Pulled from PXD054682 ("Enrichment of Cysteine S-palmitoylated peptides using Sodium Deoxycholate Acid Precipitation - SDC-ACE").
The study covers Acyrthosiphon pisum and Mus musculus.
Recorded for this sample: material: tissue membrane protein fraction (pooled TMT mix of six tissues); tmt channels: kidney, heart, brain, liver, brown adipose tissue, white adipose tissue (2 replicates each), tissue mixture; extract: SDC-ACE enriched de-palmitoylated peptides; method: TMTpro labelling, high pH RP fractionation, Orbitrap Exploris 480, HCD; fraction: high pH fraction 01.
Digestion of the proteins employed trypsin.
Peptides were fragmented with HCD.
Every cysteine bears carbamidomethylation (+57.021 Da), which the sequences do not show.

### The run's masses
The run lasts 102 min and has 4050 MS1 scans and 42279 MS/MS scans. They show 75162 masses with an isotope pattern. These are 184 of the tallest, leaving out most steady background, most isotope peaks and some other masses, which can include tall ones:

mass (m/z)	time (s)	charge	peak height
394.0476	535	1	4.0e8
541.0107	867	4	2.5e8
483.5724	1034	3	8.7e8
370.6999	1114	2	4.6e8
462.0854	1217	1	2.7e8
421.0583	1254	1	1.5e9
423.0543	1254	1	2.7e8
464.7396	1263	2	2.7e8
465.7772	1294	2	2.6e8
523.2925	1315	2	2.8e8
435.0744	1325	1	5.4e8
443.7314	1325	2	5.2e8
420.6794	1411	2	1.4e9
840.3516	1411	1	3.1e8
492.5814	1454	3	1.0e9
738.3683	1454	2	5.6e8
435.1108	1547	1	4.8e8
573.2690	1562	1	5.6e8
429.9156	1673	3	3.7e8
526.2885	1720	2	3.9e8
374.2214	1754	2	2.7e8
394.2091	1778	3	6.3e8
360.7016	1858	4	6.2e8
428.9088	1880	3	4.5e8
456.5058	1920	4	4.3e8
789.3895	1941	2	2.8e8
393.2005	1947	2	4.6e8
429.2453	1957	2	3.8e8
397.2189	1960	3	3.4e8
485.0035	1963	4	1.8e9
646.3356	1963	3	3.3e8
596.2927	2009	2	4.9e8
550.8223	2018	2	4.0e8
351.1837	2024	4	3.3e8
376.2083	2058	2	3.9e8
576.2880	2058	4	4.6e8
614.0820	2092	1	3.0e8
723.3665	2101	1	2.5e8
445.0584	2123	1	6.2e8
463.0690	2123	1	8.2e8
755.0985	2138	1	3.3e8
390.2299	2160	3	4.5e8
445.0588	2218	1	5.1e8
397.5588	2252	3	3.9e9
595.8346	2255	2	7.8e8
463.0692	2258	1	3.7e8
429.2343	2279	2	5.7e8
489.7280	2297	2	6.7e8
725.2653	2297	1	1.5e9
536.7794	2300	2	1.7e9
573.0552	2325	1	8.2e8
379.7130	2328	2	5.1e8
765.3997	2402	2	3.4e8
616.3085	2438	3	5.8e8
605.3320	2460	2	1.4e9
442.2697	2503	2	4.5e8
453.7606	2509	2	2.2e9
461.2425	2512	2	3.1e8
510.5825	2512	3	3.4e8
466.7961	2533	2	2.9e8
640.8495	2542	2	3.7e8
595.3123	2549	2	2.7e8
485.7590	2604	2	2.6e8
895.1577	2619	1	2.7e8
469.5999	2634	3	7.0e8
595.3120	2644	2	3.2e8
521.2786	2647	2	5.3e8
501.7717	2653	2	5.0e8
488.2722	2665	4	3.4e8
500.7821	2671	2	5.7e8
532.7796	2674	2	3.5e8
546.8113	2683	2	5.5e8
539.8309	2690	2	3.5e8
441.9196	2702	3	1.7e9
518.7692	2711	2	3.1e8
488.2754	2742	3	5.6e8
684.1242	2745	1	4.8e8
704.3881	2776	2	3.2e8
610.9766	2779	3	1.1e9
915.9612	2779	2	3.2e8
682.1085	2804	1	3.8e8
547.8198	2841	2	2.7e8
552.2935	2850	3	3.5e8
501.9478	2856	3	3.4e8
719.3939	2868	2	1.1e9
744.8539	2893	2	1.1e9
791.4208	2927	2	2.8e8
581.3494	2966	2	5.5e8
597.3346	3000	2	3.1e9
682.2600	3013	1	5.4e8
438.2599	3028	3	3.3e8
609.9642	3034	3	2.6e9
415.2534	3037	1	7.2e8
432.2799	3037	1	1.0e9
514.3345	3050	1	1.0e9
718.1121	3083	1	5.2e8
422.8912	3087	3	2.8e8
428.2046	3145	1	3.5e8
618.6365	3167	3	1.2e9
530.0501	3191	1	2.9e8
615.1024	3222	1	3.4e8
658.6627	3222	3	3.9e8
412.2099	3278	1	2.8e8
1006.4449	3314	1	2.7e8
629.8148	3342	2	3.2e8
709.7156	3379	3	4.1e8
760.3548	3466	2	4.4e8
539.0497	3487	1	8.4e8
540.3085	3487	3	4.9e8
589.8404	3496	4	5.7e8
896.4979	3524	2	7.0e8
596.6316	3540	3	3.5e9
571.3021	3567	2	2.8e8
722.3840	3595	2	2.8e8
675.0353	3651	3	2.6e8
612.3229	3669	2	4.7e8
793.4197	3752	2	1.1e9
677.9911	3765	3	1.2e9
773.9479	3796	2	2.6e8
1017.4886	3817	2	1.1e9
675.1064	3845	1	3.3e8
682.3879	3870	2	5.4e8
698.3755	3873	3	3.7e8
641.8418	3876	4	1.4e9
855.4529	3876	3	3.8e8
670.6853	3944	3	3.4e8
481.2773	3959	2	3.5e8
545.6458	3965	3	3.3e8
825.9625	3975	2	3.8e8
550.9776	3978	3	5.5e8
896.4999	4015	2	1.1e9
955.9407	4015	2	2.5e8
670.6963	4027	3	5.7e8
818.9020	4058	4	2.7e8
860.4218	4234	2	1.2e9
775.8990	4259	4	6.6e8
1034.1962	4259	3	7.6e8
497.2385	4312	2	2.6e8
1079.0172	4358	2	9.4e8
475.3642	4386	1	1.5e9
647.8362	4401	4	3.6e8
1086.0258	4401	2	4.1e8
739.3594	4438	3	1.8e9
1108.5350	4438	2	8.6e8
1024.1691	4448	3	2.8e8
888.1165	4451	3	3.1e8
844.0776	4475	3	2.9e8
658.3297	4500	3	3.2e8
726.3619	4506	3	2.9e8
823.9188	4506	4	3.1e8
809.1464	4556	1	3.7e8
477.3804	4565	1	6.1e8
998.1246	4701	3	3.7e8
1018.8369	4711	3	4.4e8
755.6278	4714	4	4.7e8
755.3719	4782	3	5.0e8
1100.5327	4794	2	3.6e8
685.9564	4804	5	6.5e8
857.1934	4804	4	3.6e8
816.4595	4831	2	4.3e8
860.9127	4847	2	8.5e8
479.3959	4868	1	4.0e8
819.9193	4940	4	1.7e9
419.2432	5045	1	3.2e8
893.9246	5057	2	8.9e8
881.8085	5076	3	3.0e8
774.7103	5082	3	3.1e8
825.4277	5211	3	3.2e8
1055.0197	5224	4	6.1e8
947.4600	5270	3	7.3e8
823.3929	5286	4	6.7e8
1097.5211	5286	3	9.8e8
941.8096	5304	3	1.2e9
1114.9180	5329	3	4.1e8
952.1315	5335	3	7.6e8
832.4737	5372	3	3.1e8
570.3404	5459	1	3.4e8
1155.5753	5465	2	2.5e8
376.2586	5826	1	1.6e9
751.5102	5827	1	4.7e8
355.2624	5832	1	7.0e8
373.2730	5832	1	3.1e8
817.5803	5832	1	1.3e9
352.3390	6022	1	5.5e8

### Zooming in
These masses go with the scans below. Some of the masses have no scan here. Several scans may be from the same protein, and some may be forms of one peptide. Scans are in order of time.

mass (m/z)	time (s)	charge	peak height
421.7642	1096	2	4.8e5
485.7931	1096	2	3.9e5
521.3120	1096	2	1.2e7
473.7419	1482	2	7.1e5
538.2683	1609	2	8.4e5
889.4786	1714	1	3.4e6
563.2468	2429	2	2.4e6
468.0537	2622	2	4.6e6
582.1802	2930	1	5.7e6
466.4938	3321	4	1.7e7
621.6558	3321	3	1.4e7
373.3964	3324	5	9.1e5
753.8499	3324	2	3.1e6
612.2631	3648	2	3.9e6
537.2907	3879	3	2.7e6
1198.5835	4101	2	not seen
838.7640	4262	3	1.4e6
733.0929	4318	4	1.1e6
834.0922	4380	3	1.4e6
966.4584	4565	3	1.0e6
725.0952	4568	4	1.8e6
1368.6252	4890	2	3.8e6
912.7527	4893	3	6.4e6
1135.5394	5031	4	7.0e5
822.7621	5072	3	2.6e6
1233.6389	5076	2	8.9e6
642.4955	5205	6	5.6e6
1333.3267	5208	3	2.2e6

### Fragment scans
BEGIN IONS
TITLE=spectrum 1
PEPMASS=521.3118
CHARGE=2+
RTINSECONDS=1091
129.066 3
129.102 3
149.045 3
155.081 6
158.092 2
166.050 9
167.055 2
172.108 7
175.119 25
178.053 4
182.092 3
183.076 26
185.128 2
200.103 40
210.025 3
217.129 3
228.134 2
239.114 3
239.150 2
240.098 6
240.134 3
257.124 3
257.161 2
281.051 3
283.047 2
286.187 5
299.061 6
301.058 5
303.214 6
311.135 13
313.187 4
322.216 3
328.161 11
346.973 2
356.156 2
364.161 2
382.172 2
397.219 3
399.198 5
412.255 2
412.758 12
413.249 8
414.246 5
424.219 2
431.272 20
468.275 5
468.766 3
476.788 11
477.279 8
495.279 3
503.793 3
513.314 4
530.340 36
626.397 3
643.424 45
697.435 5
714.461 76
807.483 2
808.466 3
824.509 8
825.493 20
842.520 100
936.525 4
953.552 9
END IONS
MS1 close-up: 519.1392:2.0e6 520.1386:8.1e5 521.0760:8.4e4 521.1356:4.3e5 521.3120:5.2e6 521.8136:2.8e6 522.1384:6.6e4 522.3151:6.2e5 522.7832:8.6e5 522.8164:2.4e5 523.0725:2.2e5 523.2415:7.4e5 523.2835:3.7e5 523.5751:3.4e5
Marked peaks: 175.119 y1 | 303.214 y2 | 431.272 y3 | 530.340 y4 | 643.424 y5 | 322.216 y5^2+ | 714.461 y6 | 842.520 y7 | 200.103 b2 | 328.161 b3 | 399.198 b4 | 158.092 y1-NH3 | 286.187 y2-NH3 | 414.246 y3-NH3 | 513.314 y4-NH3 | 257.161 y4-NH3^2+ | 626.397 y5-NH3 | 697.435 y6-NH3 | 825.493 y7-NH3 | 413.249 y7-NH3^2+ | 953.552 y8-NH3 | 477.279 y8-NH3^2+ | 182.092 b2-H2O | 183.076 b2-NH3 | 311.135 b3-NH3 | 382.172 b4-NH3 | 172.108 a2 | 185.128 internal-AL | 228.134 internal-VQ | 257.124 internal-QQ | 313.187 internal-QAL | 412.255 internal-QALV
What it could be: {"AQQALVQKR": "almost certain, 99%"}

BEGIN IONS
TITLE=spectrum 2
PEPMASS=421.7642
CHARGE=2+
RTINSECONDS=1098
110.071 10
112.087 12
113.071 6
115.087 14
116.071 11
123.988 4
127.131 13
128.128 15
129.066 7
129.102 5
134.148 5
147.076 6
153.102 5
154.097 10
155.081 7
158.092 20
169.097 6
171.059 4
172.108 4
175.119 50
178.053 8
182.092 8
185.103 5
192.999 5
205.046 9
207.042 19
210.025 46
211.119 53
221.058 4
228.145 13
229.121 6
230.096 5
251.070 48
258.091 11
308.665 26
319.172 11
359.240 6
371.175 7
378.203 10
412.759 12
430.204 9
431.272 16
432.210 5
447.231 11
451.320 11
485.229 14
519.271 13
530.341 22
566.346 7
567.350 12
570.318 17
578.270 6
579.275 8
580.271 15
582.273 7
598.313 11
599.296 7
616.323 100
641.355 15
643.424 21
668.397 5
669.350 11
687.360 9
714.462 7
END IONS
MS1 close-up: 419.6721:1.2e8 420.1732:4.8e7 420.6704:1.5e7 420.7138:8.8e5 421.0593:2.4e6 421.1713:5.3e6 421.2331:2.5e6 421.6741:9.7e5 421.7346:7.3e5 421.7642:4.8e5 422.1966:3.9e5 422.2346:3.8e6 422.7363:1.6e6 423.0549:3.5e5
Compared with scan 1, this peptide measures about 199.10 Da lighter. The two peak together, so the shorter may have broken off the longer in the ion source. Shared peaks include that scan's y1, y3, y4, y5 and y6.
Marked peaks: 175.119 y1 | 431.272 y3 | 530.341 y4 | 643.424 y5 | 714.462 y6 | 158.092 y1-NH3 | 182.092 b2-H2O | 172.108 a2 | 412.759 prec-H2O^2+ | 112.087 immonium R-NH3
What it could be: {"QALVQKR": "almost certain, 98%"}

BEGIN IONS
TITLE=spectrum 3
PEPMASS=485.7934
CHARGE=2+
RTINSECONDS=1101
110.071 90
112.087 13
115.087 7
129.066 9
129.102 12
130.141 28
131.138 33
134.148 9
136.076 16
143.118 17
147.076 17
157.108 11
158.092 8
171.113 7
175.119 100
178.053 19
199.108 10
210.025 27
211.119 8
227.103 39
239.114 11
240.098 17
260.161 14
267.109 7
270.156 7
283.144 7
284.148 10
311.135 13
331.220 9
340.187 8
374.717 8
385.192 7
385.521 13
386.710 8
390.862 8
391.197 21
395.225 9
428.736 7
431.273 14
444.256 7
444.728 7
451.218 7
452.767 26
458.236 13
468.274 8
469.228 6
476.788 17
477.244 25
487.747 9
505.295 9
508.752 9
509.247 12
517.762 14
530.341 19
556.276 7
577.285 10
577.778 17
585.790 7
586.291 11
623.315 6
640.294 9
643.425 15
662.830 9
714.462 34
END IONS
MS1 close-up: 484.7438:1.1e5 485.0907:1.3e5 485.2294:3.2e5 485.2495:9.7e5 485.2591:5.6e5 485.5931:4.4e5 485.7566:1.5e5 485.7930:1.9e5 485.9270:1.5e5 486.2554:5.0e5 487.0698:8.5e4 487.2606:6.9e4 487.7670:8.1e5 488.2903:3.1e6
Against scan 1, the neutral mass is about 71.04 Da lighter. The two peak together, so the shorter may have broken off the longer in the ion source. The peaks in common include scan 1's y1, y3, y4, y5 and y6.
Marked peaks: 175.119 y1 | 431.273 y3 | 530.341 y4 | 643.425 y5 | 714.462 y6 | 157.108 y1-H2O | 158.092 y1-NH3 | 239.114 b2-H2O | 240.098 b2-NH3 | 311.135 b3-NH3 | 476.788 prec-H2O^2+ | 112.087 immonium R-NH3
What it could be: {"QQALVQKR": "almost certain, 99%"}

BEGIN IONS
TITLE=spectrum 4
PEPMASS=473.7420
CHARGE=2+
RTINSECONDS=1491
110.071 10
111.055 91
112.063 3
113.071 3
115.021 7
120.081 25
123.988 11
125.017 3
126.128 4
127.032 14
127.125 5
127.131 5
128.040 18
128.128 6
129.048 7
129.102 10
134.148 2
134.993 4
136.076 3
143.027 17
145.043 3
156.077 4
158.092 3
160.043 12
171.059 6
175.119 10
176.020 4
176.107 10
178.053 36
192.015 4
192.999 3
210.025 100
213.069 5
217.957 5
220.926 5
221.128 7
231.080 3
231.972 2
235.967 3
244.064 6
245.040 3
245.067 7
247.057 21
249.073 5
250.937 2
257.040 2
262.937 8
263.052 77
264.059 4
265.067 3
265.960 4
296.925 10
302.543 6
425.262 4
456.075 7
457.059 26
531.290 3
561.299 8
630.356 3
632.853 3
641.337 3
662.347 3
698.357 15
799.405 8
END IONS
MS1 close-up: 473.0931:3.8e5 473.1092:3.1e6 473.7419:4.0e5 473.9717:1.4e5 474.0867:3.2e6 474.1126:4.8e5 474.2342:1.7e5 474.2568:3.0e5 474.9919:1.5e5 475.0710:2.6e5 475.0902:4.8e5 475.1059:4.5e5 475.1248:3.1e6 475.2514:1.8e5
Marked peaks: 156.077 y1 | 425.262 y3 | 641.337 y5 | 698.357 y6 | 799.405 y7 | 221.128 a2 | 110.071 immonium H | 120.081 immonium F
What it could be: {"FTGSEIRH": "more likely than not, 75%"}

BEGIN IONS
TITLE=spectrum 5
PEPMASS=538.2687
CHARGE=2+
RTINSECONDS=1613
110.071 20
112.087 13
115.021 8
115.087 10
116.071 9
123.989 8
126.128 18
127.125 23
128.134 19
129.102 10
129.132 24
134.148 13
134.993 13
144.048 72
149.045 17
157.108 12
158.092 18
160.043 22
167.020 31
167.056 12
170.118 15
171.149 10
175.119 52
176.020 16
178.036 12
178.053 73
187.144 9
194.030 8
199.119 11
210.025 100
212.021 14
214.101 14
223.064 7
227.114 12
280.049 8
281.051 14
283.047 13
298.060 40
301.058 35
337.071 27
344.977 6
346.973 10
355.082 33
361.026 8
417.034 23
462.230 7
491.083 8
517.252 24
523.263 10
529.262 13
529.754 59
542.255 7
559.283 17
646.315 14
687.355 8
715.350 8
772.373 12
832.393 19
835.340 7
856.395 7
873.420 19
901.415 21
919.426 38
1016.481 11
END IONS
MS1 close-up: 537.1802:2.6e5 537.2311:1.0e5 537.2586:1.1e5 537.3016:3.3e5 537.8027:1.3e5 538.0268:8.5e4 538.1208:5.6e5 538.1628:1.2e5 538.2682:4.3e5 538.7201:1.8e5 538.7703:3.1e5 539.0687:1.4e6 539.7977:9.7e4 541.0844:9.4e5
Marked peaks: 175.119 y1 | 462.230 y4 | 559.283 y5 | 646.315 y6 | 832.393 y7 | 919.426 y8 | 517.252 b4 | 715.350 b6 | 772.373 b7 | 901.415 b8 | 157.108 y1-H2O | 158.092 y1-NH3 | 542.255 y5-NH3 | 227.114 b2-NH3 | 687.355 a6 | 873.420 a8 | 529.262 prec-H2O^2+ | 529.754 prec-NH3^2+ | 112.087 immonium R-NH3
What it could be: {"RSWSPTGER": "almost certain, 99%"}

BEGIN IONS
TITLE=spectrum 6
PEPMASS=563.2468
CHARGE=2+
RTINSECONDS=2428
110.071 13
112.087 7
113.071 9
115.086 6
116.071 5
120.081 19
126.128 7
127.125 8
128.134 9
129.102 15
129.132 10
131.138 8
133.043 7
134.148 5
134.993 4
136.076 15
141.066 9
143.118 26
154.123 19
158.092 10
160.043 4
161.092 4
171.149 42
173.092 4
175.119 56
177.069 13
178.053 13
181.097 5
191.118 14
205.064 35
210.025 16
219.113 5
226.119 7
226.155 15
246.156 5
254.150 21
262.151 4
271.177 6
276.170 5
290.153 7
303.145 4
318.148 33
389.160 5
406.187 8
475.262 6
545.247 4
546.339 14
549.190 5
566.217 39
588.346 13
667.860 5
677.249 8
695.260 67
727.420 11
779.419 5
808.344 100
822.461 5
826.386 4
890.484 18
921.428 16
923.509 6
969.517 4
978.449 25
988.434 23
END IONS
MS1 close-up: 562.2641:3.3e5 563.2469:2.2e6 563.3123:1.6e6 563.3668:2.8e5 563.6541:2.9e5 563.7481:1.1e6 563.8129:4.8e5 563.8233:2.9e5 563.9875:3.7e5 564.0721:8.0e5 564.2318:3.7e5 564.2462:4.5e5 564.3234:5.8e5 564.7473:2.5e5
Marked peaks: 175.119 y1 | 246.156 y2 | 406.187 y3 | 566.217 y4 | 695.260 y5 | 808.344 y6 | 921.428 y7 | 978.449 y8 | 205.064 b2 | 318.148 b3 | 158.092 y1-NH3 | 389.160 y3-NH3 | 549.190 y4-NH3 | 677.249 y5-H2O | 141.066 b2-CH4SO | 254.150 b3-CH4SO | 177.069 a2 | 290.153 a3 | 112.087 immonium R-NH3 | 133.043 immonium C(cam)
What it could be: {"M[+15.9949]GLLECCAR": "almost certain, 99%"}

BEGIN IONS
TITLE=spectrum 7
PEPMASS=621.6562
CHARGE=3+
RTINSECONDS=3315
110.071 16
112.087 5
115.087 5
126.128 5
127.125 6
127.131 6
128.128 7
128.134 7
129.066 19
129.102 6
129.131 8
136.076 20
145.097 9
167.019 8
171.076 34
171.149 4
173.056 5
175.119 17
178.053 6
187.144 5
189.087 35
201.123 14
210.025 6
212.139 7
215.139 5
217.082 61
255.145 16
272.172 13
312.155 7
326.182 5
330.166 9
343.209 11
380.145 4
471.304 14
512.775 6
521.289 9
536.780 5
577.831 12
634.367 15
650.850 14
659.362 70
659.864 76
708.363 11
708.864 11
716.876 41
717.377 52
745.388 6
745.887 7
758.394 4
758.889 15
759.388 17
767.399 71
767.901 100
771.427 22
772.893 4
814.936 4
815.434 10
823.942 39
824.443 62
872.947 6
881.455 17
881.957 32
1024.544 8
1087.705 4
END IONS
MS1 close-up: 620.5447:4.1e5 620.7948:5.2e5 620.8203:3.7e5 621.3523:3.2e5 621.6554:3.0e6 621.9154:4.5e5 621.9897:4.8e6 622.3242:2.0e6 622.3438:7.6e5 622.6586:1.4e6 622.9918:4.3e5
Marked peaks: 175.119 y1 | 272.172 y2 | 343.209 y3 | 471.304 y4 | 634.367 y5 | 771.427 y6 | 521.289 y8^2+ | 577.831 y9^2+ | 659.362 y10^2+ | 716.876 y11^2+ | 767.399 y12^2+ | 823.942 y13^2+ | 881.455 y14^2+ | 217.082 b2 | 330.166 b3 | 255.145 y2-NH3 | 326.182 y3-NH3 | 1024.544 y8-NH3 | 512.775 y8-NH3^2+ | 650.850 y10-NH3^2+ | 708.363 y11-NH3^2+ | 758.394 y12-H2O^2+ | 758.889 y12-NH3^2+ | 814.936 y13-H2O^2+ | 815.434 y13-NH3^2+ | 872.947 y14-NH3^2+ | 312.155 b3-H2O | 189.087 a2 | 187.144 internal-LT-CO | 215.139 internal-LT | 380.145 internal-TDY | 110.071 immonium H | 112.087 immonium R-NH3 | 136.076 immonium Y | 659.864 y10^2+ iso1 | 708.864 y11-NH3^2+ iso1 | 717.377 y11^2+ iso1 | 759.388 y12-NH3^2+ iso1 | 767.901 y12^2+ iso1 | 824.443 y13^2+ iso1 | 881.957 y14^2+ iso1
What it could be: {"TDLTDYLNRHYKAPR": "almost certain, 99%"}

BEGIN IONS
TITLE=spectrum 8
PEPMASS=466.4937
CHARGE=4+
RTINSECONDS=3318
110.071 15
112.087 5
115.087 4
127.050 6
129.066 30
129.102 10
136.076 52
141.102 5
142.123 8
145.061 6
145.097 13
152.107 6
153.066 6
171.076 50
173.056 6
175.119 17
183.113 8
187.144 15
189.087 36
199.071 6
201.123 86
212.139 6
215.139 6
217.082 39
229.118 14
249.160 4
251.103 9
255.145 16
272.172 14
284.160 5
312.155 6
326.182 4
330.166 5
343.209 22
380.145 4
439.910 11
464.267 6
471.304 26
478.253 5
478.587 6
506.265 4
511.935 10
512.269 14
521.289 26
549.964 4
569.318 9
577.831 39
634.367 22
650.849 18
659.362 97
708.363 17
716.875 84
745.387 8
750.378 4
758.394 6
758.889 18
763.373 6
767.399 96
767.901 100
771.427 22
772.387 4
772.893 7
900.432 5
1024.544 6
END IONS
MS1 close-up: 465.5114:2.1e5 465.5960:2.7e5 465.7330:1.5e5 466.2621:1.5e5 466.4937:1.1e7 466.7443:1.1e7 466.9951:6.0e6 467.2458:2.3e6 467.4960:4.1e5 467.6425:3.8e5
The same neutral mass as scan 7, in a different charge state and at about the same time. The peaks in common include scan 7's y4, y5, y6, y8^2+, y9^2+, y10^2+, y11^2+ and y12^2+.
Marked peaks: 175.119 y1 | 272.172 y2 | 343.209 y3 | 471.304 y4 | 634.367 y5 | 771.427 y6 | 464.267 y7^2+ | 521.289 y8^2+ | 577.831 y9^2+ | 659.362 y10^2+ | 439.910 y10^3+ | 716.875 y11^2+ | 478.253 y11^3+ | 767.399 y12^2+ | 511.935 y12^3+ | 217.082 b2 | 330.166 b3 | 255.145 y2-NH3 | 326.182 y3-NH3 | 1024.544 y8-NH3 | 569.318 y9-NH3^2+ | 650.849 y10-NH3^2+ | 708.363 y11-NH3^2+ | 758.394 y12-H2O^2+ | 758.889 y12-NH3^2+ | 199.071 b2-H2O | 312.155 b3-H2O | 189.087 a2 | 187.144 internal-LT-CO | 201.123 internal-DL-CO | 215.139 internal-LT | 229.118 internal-DL | 380.145 internal-TDY | 110.071 immonium H | 112.087 immonium R-NH3 | 136.076 immonium Y | 478.587 y11^3+ iso1 | 512.269 y12^3+ iso1 | 767.901 y12^2+ iso1
What it could be: {"TDLTDYLNRHYKAPR": "almost certain, 99%"}

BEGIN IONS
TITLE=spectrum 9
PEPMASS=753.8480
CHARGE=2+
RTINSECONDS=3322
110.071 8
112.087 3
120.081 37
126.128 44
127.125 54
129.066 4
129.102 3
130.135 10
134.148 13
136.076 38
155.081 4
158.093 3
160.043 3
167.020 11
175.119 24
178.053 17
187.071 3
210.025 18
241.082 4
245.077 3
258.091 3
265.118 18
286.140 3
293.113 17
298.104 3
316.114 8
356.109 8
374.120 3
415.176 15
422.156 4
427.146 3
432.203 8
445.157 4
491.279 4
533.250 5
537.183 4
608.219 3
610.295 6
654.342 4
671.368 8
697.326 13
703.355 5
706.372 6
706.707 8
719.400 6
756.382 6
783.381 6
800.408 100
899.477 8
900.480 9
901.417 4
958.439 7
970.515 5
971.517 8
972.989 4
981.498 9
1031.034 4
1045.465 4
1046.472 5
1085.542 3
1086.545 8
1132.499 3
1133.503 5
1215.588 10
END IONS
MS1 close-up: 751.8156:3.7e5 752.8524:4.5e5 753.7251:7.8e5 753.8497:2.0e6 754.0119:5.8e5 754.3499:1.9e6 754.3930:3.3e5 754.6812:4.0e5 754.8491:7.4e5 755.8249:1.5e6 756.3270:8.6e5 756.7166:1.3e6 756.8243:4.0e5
Marked peaks: 175.119 y1 | 432.203 y3 | 533.250 y4 | 703.355 y6 | 800.408 y7 | 899.477 y8 | 970.515 y9 | 1085.542 y10 | 293.113 b2 | 422.156 b3 | 537.183 b4 | 608.219 b5 | 158.093 y1-NH3 | 415.176 y3-NH3 | 783.381 y7-NH3 | 265.118 a2 | 286.140 internal-DAV | 298.104 internal-EDA-H2O | 316.114 internal-EDA | 356.109 internal-EED-H2O | 374.120 internal-EED | 445.157 internal-EEDA | 112.087 immonium R-NH3 | 136.076 immonium Y | 900.480 y8 iso1
What it could be: {"YEEDAVPGLTPCR": "almost certain, 99%"}

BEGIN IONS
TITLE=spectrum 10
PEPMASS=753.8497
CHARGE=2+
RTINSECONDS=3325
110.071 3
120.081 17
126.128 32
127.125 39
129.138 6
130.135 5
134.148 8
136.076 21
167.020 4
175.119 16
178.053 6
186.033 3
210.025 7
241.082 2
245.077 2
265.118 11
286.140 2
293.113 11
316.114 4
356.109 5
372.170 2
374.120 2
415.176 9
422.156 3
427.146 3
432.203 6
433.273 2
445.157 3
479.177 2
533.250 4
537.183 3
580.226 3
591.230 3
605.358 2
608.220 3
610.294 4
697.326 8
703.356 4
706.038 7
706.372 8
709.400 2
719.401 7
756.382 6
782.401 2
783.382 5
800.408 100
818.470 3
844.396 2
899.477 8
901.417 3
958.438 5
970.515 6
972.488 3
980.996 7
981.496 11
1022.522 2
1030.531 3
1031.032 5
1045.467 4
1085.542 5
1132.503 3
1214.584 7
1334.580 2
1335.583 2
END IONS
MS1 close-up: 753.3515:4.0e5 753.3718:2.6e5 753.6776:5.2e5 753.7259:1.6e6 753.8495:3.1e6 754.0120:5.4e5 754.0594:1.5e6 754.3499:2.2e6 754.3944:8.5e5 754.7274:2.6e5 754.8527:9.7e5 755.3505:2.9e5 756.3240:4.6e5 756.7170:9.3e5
Same precursor as scan 9 and at about the same time. Recurring here: scan 9's y1, y3, y4, y6, y7, y8, y9 and y10.
Marked peaks: 175.119 y1 | 432.203 y3 | 533.250 y4 | 703.356 y6 | 800.408 y7 | 899.477 y8 | 970.515 y9 | 1085.542 y10 | 1214.584 y11 | 293.113 b2 | 422.156 b3 | 537.183 b4 | 608.220 b5 | 415.176 y3-NH3 | 782.401 y7-H2O | 783.382 y7-NH3 | 265.118 a2 | 580.226 a5 | 245.077 internal-ED | 286.140 internal-DAV | 316.114 internal-EDA | 356.109 internal-EED-H2O | 374.120 internal-EED | 445.157 internal-EEDA | 136.076 immonium Y
What it could be: {"YEEDAVPGLTPCR": "almost certain, 99%"}

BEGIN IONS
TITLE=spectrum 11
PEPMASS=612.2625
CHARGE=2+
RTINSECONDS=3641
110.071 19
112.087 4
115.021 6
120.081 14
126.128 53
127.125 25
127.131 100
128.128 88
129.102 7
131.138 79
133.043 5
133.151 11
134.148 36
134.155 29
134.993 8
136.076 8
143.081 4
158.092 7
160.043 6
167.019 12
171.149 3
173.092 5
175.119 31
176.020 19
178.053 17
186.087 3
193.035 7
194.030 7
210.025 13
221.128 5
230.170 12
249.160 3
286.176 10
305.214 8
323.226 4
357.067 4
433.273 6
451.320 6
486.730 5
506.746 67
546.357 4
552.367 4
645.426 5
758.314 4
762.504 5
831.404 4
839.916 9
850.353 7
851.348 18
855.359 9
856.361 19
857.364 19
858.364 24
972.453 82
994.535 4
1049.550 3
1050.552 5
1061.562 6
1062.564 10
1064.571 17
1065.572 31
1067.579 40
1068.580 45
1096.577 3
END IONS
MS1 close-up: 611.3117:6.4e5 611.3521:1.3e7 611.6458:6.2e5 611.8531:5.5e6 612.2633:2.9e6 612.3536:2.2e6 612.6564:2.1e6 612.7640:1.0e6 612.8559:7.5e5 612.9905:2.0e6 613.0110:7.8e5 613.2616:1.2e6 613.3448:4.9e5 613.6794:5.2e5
Marked peaks: none made
What it could be: unknown

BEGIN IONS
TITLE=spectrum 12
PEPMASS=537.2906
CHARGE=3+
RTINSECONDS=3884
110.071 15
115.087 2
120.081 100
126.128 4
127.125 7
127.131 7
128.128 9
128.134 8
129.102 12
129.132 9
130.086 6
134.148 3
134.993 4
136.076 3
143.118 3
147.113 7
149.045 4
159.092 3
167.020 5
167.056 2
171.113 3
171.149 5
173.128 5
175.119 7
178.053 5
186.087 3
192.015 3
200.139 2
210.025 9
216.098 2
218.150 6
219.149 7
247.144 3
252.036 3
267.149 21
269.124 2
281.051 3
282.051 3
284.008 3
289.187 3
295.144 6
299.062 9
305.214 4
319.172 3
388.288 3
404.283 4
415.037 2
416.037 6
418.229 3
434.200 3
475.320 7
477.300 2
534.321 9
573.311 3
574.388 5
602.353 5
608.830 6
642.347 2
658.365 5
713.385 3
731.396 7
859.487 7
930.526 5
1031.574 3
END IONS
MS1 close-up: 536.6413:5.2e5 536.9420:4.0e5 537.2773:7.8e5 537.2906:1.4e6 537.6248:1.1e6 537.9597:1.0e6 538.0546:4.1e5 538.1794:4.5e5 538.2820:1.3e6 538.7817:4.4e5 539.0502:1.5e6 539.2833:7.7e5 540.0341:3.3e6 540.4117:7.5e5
Marked peaks: 147.113 y1 | 218.150 y2 | 289.187 y3 | 418.229 y4 | 602.353 y6 | 731.396 y7 | 859.487 y8 | 930.526 y9 | 1031.574 y10 | 573.311 y11^2+ | 608.830 y12^2+ | 658.365 y13^2+ | 295.144 b2 | 129.102 y1-H2O | 130.086 y1-NH3 | 200.139 y2-H2O | 713.385 y7-H2O | 267.149 a2 | 143.118 internal-VA-CO | 171.113 internal-VA | 186.087 internal-AN | 216.098 internal-NT | 219.149 internal-FV-CO | 247.144 internal-FV | 120.081 immonium F
What it could be: {"FFVANTAKEALEAAK": "almost certain, 99%"}

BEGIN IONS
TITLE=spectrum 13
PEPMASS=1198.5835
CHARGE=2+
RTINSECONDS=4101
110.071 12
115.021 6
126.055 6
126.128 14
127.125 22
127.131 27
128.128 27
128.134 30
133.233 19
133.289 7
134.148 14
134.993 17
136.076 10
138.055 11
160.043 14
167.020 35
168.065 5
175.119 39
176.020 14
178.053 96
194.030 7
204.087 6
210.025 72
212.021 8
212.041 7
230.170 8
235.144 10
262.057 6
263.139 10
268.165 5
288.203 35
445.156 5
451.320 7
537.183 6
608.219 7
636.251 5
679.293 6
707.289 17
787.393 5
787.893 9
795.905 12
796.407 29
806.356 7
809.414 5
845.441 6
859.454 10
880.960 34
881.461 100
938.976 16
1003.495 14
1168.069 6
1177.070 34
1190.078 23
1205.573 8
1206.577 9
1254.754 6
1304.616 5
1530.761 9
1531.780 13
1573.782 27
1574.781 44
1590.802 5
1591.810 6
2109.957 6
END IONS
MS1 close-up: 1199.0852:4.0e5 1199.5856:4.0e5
Marked peaks: 175.119 y1 | 288.203 y2 | 809.414 y7 | 1590.802 y14 | 795.905 y14^2+ | 845.441 y15^2+ | 880.960 y16^2+ | 263.139 b2 | 636.251 b5 | 707.289 b6 | 806.356 b7 | 1205.573 y10-NH3 | 1573.782 y14-NH3 | 787.393 y14-NH3^2+ | 235.144 a2 | 679.293 a6 | 1190.078 prec-NH3^2+ | 268.165 internal-AVP | 445.156 internal-EEDA | 537.183 internal-YEED | 136.076 immonium Y | 787.893 y14-NH3^2+ iso1 | 1206.577 y10-NH3 iso1 | 1574.781 y14-NH3 iso1 | 1591.810 y14 iso1
What it could be: {"VYEEDAVPGLTPCRFTGSEIR": "highly likely, 90%"}

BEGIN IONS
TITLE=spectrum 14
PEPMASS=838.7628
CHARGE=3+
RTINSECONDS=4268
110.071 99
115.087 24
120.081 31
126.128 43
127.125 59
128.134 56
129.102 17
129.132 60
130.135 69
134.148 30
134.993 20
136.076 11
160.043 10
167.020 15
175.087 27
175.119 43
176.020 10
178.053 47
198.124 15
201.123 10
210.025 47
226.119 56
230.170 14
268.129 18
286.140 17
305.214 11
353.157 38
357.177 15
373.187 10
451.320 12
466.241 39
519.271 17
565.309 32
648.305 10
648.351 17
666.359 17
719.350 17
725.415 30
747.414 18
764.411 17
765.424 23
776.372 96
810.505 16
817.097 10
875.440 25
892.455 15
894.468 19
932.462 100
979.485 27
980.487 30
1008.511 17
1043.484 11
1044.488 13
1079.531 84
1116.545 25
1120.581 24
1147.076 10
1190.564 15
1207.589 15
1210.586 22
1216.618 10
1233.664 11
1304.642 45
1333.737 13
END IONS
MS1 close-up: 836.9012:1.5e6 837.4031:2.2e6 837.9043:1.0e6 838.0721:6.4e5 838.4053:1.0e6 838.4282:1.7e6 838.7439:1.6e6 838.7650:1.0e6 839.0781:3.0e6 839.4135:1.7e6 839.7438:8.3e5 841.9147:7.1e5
Marked peaks: none made
What it could be: not identified

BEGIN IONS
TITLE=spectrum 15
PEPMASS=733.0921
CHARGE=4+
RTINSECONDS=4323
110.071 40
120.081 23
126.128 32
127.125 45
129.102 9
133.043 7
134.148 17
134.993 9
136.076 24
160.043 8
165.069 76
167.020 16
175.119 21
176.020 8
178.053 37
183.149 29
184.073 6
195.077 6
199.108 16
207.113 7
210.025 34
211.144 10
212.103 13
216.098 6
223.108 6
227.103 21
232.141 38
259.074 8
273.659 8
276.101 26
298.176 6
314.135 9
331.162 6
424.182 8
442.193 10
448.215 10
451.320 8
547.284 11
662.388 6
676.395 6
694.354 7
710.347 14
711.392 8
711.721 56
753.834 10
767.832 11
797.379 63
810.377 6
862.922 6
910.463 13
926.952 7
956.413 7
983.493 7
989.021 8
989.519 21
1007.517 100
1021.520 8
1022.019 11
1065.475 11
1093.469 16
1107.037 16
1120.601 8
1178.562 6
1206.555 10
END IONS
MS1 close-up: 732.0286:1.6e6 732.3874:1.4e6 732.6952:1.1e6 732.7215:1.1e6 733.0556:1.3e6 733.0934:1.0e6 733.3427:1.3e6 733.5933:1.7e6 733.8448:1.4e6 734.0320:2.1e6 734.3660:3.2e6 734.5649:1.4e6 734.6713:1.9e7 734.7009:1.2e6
Marked peaks: 175.119 y1 | 232.141 y2 | 448.215 y4 | 547.284 y5 | 710.347 y6 | 797.379 y7 | 910.463 y8 | 1007.517 y9 | 1120.601 y10 | 1107.037 y19^2+ | 276.101 b2 | 216.098 y4-NH3^2+ | 212.103 b2-CH4SO | 259.074 b2-NH3 | 298.176 internal-PIS | 314.135 internal-PES | 442.193 internal-QPES | 110.071 immonium H | 136.076 immonium Y
What it could be: {"M[+15.9949]QPESQPSDTSHLW[+31.9898]HIPISYVTDGR": "less likely, 35%"}

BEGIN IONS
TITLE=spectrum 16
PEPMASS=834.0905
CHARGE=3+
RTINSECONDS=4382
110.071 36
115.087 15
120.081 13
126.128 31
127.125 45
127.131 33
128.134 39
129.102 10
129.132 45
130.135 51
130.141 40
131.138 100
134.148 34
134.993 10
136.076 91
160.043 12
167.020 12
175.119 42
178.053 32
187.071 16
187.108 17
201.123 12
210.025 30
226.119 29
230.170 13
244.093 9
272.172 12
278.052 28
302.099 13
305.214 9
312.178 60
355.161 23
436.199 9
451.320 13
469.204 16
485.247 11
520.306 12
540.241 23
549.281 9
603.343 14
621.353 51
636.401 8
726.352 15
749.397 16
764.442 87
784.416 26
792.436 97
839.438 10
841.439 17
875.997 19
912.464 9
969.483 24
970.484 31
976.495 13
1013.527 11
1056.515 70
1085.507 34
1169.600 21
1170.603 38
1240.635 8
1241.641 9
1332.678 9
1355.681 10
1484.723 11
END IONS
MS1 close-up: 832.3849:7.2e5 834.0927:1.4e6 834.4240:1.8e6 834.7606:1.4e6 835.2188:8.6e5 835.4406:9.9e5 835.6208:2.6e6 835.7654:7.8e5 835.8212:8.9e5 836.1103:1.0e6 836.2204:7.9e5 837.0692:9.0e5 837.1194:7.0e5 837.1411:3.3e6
Marked peaks: 175.119 y1 | 436.199 y3 | 549.281 y4 | 749.397 y6 | 912.464 y7 | 969.483 y8 | 1056.515 y9 | 1169.600 y10 | 1240.635 y11 | 485.247 b5 | 792.436 b8 | 976.495 b19^2+ | 764.442 a8 | 355.161 internal-PQE | 469.204 internal-PQEN | 540.241 internal-PQENA | 136.076 immonium Y | 1241.641 y11 iso1
What it could be: {"SGRPSPPIPQENAISGYSLLTCR": "almost certain, 99%"}

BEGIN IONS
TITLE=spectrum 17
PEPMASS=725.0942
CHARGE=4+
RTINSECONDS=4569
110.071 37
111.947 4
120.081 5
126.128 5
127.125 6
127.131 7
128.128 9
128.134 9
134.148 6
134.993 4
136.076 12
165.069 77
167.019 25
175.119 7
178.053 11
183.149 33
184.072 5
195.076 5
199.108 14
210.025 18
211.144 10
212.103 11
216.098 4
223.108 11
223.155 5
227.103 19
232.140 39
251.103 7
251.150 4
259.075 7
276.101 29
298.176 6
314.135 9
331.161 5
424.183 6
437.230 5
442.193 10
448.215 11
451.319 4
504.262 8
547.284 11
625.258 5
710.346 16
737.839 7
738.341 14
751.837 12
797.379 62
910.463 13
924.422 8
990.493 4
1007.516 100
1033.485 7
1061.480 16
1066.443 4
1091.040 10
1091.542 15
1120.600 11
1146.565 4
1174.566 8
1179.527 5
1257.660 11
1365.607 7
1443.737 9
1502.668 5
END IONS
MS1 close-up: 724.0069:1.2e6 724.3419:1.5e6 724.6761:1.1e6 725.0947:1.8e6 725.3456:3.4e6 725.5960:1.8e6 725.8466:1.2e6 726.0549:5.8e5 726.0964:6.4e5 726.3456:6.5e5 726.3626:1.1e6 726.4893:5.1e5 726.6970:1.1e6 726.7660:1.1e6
Marked peaks: 175.119 y1 | 232.140 y2 | 448.215 y4 | 547.284 y5 | 710.346 y6 | 797.379 y7 | 910.463 y8 | 1007.516 y9 | 504.262 y9^2+ | 1120.600 y10 | 1257.660 y11 | 1443.737 y12 | 1091.040 y19^2+ | 276.101 b2 | 216.098 y4-NH3^2+ | 990.493 y9-NH3 | 1146.565 y20-NH3^2+ | 212.103 b2-CH4SO | 259.075 b2-NH3 | 183.149 internal-IP-CO | 199.108 internal-PE-CO | 211.144 internal-IP | 223.108 internal-SY-CO | 223.155 internal-HL-CO | 227.103 internal-PE | 251.103 internal-SY | 251.150 internal-HL | 298.176 internal-PIS | 314.135 internal-PES | 437.230 internal-HLW | 442.193 internal-QPES | 625.258 internal-PSDTSH | 110.071 immonium H | 136.076 immonium Y | 1091.542 y19^2+ iso1
What it could be: {"M[+15.9949]QPESQPSDTSHLWHIPISYVTDGR": "almost certain, 99%"}

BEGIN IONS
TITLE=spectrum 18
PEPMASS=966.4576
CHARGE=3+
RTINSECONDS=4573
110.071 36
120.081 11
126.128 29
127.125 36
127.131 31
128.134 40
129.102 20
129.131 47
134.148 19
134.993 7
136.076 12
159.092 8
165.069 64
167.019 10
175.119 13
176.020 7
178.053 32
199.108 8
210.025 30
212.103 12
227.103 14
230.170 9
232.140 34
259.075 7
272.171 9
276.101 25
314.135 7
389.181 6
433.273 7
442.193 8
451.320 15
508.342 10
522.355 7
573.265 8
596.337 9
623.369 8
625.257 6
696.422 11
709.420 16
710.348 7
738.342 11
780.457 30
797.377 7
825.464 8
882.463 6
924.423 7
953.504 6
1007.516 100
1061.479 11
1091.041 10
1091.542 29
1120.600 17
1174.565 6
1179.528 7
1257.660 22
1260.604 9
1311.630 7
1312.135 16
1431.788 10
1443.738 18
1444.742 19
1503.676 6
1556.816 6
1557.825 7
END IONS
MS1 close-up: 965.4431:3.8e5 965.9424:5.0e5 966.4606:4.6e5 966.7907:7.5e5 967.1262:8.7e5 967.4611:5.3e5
The same neutral mass as scan 17, at another charge and at about the same time. Shared peaks include scan 17's y2, y6, y7, y9, y10, y11, y12 and y19^2+.
Marked peaks: 175.119 y1 | 232.140 y2 | 710.348 y6 | 797.377 y7 | 1007.516 y9 | 1120.600 y10 | 1257.660 y11 | 1443.738 y12 | 1556.816 y13 | 1091.041 y19^2+ | 1311.630 y23^2+ | 276.101 b2 | 212.103 b2-CH4SO | 259.075 b2-NH3 | 314.135 internal-PES | 442.193 internal-QPES | 625.257 internal-PSDTSH | 110.071 immonium H | 136.076 immonium Y | 159.092 immonium W | 1312.135 y23^2+ iso1 | 1444.742 y12 iso1 | 1557.825 y13 iso1
What it could be: {"M[+15.9949]QPESQPSDTSHLWHIPISYVTDGR": "highly likely, 90%"}

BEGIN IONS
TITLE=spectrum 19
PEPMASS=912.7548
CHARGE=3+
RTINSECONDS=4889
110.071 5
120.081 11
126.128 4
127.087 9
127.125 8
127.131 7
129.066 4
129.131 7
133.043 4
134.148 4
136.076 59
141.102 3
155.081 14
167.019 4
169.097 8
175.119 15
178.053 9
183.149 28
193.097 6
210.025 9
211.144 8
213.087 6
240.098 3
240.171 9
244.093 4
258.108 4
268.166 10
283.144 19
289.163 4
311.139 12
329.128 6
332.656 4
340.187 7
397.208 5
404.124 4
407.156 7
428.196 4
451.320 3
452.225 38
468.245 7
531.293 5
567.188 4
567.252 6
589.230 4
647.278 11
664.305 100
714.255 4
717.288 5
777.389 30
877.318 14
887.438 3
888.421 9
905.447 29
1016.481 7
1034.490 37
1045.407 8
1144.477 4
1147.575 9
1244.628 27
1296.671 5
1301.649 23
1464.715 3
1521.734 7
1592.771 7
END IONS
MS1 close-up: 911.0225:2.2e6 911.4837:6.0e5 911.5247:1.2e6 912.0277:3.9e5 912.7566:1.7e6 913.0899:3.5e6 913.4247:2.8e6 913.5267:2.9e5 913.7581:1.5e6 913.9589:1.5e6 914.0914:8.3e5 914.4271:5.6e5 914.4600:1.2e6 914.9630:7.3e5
Marked peaks: 175.119 y1 | 289.163 y2 | 452.225 y3 | 567.252 y4 | 664.305 y5 | 332.656 y5^2+ | 777.389 y6 | 905.447 y7 | 1034.490 y8 | 1147.575 y9 | 1244.628 y10 | 1301.649 y11 | 1464.715 y12 | 1521.734 y13 | 1592.771 y14 | 311.139 b2 | 589.230 b4 | 717.288 b5 | 877.318 b6 | 1045.407 b8 | 1144.477 b9 | 647.278 y5-NH3 | 887.438 y7-H2O | 888.421 y7-NH3 | 1016.481 y8-H2O | 283.144 a2 | 127.087 internal-GP-CO | 129.066 internal-AG | 141.102 internal-PA-CO | 155.081 internal-GP | 169.097 internal-PA | 183.149 internal-PI-CO | 211.144 internal-PI | 213.087 internal-PD | 240.098 internal-EQ-H2O | 244.093 internal-DQ | 258.108 internal-EQ | 268.166 internal-PAV | 329.128 internal-CPA | 340.187 internal-PIE | 397.208 internal-GPIE | 404.124 internal-DQC | 407.156 internal-YDQ | 428.196 internal-CPAV | 468.245 internal-PIEQ | 567.188 internal-YDQC | 120.081 immonium F | 133.043 immonium C(cam) | 136.076 immonium Y
What it could be: {"YFYDQCPAVAGYGPIEQLPDYNR": "almost certain, 99%"}

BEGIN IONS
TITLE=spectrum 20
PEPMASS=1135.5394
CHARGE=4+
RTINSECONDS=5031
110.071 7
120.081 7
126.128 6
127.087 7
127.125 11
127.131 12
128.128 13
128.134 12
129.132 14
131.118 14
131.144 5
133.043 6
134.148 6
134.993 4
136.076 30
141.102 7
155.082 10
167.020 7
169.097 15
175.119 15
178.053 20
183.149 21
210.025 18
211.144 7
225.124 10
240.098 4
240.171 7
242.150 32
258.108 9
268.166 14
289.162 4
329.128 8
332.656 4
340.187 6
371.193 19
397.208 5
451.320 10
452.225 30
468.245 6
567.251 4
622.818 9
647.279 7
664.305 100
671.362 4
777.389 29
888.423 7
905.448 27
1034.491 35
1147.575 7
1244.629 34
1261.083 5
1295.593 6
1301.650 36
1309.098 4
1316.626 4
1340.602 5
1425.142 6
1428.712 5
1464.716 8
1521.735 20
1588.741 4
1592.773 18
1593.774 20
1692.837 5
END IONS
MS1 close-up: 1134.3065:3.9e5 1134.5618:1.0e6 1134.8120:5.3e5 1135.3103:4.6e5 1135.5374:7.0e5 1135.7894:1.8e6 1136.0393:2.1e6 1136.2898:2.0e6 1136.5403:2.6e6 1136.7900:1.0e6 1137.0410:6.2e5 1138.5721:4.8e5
Relative to scan 19, this peptide measures about 1802.89 Da heavier. Shared peaks include that scan's y7, y8, y9, y10, y11, y12, y13 and y14.
Marked peaks: 175.119 y1 | 289.162 y2 | 452.225 y3 | 567.251 y4 | 664.305 y5 | 332.656 y5^2+ | 777.389 y6 | 905.448 y7 | 1034.491 y8 | 1147.575 y9 | 1244.629 y10 | 622.818 y10^2+ | 1301.650 y11 | 1464.716 y12 | 1521.735 y13 | 1592.773 y14 | 242.150 b2 | 371.193 b3 | 1428.712 b12 | 1588.741 b13 | 1340.602 b21^2+ | 647.279 y5-NH3 | 888.423 y7-NH3 | 225.124 b2-NH3 | 127.087 internal-GP-CO | 141.102 internal-PA-CO | 155.082 internal-GP | 169.097 internal-PA | 183.149 internal-PI-CO | 211.144 internal-PI | 240.098 internal-QE-H2O | 258.108 internal-QE | 268.166 internal-PAV | 329.128 internal-CPA | 340.187 internal-PIE | 397.208 internal-GPIE | 468.245 internal-PIEQ | 120.081 immonium F | 133.043 immonium C(cam) | 136.076 immonium Y | 1593.774 y14 iso1
What it could be: {"IQEVDAQM[+15.9949]LRDICSKYFYDQCPAVAGYGPIEQLPDYNR": "highly likely, 90%"}

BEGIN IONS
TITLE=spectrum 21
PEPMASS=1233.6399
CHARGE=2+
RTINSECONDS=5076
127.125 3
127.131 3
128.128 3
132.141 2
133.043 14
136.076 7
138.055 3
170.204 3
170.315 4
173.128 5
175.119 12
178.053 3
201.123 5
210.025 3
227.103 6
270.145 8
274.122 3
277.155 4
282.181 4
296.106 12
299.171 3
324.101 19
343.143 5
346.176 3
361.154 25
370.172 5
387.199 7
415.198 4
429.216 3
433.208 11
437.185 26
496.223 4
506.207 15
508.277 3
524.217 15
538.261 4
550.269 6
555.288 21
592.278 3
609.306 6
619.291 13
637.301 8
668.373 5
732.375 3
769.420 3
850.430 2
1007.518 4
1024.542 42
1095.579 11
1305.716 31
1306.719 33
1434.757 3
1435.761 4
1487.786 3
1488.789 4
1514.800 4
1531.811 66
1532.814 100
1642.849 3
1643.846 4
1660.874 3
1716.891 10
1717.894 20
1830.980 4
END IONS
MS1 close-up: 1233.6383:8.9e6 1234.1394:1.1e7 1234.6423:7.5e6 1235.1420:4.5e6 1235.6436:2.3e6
Marked peaks: 175.119 y1 | 387.199 y3 | 555.288 y5 | 668.373 y6 | 769.420 y7 | 1024.542 y10 | 1095.579 y11 | 1305.716 y13 | 1434.757 y14 | 1531.811 y15 | 1716.891 y17 | 201.123 b2 | 361.154 b3 | 524.217 b4 | 637.301 b5 | 370.172 y3-NH3 | 538.261 y5-NH3 | 1007.518 y10-NH3 | 1642.849 y16-NH3 | 850.430 y17-NH3^2+ | 343.143 b3-H2O | 506.207 b4-H2O | 619.291 b5-H2O | 732.375 b6-H2O | 173.128 a2 | 496.223 a4 | 609.306 a5 | 227.103 internal-PE | 274.122 internal-IC | 277.155 internal-YL | 282.181 internal-PLA | 296.106 internal-CY-CO | 299.171 internal-LGQ | 324.101 internal-CY | 437.185 internal-ICY | 508.277 internal-PEPLA | 550.269 internal-ICYL | 133.043 immonium C(cam) | 136.076 immonium Y | 1306.719 y13 iso1 | 1435.761 y14 iso1 | 1532.814 y15 iso1 | 1643.846 y16-NH3 iso1 | 1717.894 y17 iso1
What it could be: {"SICYLLGQPEPLAPGTTLPAPDR": "almost certain, 99%"}

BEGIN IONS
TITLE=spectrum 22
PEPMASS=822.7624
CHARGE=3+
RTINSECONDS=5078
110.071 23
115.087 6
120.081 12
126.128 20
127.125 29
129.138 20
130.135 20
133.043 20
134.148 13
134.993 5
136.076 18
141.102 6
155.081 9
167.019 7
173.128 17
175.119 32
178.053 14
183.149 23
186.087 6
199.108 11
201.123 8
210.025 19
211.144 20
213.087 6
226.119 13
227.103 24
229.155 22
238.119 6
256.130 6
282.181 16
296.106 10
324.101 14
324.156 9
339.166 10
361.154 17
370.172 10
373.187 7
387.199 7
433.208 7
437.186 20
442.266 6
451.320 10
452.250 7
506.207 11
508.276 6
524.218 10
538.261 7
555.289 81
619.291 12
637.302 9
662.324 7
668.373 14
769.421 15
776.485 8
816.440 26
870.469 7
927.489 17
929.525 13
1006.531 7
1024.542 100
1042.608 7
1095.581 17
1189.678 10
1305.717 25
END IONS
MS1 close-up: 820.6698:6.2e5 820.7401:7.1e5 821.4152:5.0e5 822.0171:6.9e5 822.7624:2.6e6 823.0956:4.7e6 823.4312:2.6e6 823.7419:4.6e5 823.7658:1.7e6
The same neutral mass as scan 21, in a different charge state and at about the same time. The peaks in common include that scan's y1, y3, y5, y6, y7, y10, y11 and y13.
Marked peaks: 175.119 y1 | 387.199 y3 | 555.289 y5 | 668.373 y6 | 769.421 y7 | 870.469 y8 | 927.489 y9 | 1024.542 y10 | 1095.581 y11 | 1305.717 y13 | 201.123 b2 | 361.154 b3 | 524.218 b4 | 637.302 b5 | 370.172 y3-NH3 | 538.261 y5-NH3 | 1006.531 y10-H2O | 506.207 b4-H2O | 619.291 b5-H2O | 173.128 a2 | 155.081 internal-PG | 183.149 internal-PL-CO | 186.087 internal-GQ | 199.108 internal-PE-CO | 211.144 internal-PL | 213.087 internal-PD | 226.119 internal-QP | 227.103 internal-PE | 238.119 internal-PGT-H2O | 256.130 internal-PGT | 282.181 internal-PLA | 296.106 internal-CY-CO | 324.101 internal-CY | 324.156 internal-PEP | 437.186 internal-ICY | 508.276 internal-PEPLA | 133.043 immonium C(cam) | 136.076 immonium Y
What it could be: {"SICYLLGQPEPLAPGTTLPAPDR": "almost certain, 99%"}

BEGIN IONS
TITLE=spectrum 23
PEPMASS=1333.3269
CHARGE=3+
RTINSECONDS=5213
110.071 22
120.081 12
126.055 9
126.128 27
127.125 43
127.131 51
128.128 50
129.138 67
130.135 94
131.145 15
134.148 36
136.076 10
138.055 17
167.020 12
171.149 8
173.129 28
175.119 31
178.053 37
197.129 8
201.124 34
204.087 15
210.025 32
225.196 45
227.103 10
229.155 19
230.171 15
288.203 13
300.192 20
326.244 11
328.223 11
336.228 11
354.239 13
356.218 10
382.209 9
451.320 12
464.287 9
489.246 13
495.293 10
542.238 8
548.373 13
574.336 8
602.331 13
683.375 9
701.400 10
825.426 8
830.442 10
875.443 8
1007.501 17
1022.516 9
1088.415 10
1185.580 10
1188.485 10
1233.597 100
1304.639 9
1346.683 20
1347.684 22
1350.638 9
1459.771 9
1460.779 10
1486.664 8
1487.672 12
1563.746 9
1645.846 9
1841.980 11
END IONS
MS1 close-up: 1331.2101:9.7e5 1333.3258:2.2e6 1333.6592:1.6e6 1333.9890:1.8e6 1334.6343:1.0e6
Marked peaks: 175.119 y1 | 288.203 y2 | 1007.501 y9 | 1233.597 y11 | 1346.683 y12 | 1459.771 y13 | 542.238 b5 | 1088.415 b10 | 1486.664 b14 | 110.071 immonium H | 1347.684 y12 iso1 | 1460.779 y13 iso1 | 1487.672 b14 iso1
What it could be: {"M[+15.9949]HSAVDCN[+0.9840]GVVSLVGGPSALTSPVGQLLPEGTTTETEIR selected as M+1": "about even, 60%"}

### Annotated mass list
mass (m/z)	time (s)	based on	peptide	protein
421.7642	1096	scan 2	QALVQKR	Atp5pb
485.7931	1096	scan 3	QQALVQKR	Atp5pb
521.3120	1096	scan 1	AQQALVQKR	Atp5pb
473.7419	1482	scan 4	FTGSEIRH (uncertain)	Uqcrc1, if the peptide is right
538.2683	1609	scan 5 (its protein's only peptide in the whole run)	RSWSPTGER	Cd34 (rests on one peptide)
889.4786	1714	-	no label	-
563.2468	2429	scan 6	M[+15.9949]GLLECCAR	Plp1
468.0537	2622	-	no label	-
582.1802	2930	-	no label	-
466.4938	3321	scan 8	TDLTDYLNRHYKAPR	Uqcrc1
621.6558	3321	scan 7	TDLTDYLNRHYKAPR	Uqcrc1
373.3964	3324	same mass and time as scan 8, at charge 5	TDLTDYLNRHYKAPR	Uqcrc1
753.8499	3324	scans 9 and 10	YEEDAVPGLTPCR	Uqcrc1
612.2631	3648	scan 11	no label	-
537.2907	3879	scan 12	FFVANTAKEALEAAK	Suclg2
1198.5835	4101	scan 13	VYEEDAVPGLTPCRFTGSEIR	Uqcrc1
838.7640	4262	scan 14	no label	-
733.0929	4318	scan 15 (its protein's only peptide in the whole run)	M[+15.9949]QPESQPSDTSHLW[+31.9898]HIPISYVTDGR (only a guess)	Lnpep, if the peptide is right (rests on one peptide)
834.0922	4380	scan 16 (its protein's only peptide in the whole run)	SGRPSPPIPQENAISGYSLLTCR	Klkb1 (rests on one peptide)
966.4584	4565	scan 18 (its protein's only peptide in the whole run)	M[+15.9949]QPESQPSDTSHLWHIPISYVTDGR	Lnpep (rests on one peptide)
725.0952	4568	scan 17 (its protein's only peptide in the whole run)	M[+15.9949]QPESQPSDTSHLWHIPISYVTDGR	Lnpep (rests on one peptide)
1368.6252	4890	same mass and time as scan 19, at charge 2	YFYDQCPAVAGYGPIEQLPDYNR	Uqcrc1
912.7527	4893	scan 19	YFYDQCPAVAGYGPIEQLPDYNR	Uqcrc1
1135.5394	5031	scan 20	IQEVDAQM[+15.9949]LRDICSKYFYDQCPAVAGYGPIEQLPDYNR	Uqcrc1
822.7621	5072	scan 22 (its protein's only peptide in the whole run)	SICYLLGQPEPLAPGTTLPAPDR	Rnf123 (rests on one peptide)
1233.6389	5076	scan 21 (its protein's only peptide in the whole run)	SICYLLGQPEPLAPGTTLPAPDR	Rnf123 (rests on one peptide)
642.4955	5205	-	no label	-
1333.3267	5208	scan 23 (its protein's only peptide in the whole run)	M[+15.9949]HSAVDCN[+0.9840]GVVSLVGGPSALTSPVGQLLPEGTTTETEIR selected as M+1 (uncertain)	Scn2a, if the peptide is right (rests on one peptide)

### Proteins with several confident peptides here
- Scans 1, 2 and 3: 3 peptides of ATP synthase peripheral stalk subunit b, mitochondrial (Atp5pb, Q9CQQ7). These scans cover residues 155-163 of its 256 residues.
- Scans 7, 8, 9, 10, 13, 19 and 20: 5 peptides of Cytochrome b-c1 complex subunit 1, mitochondrial (Uqcrc1, Q9CZ13). These scans cover residues 214-228, 256-276 and 433-470 of its 480 residues. Scan 4 may belong here too.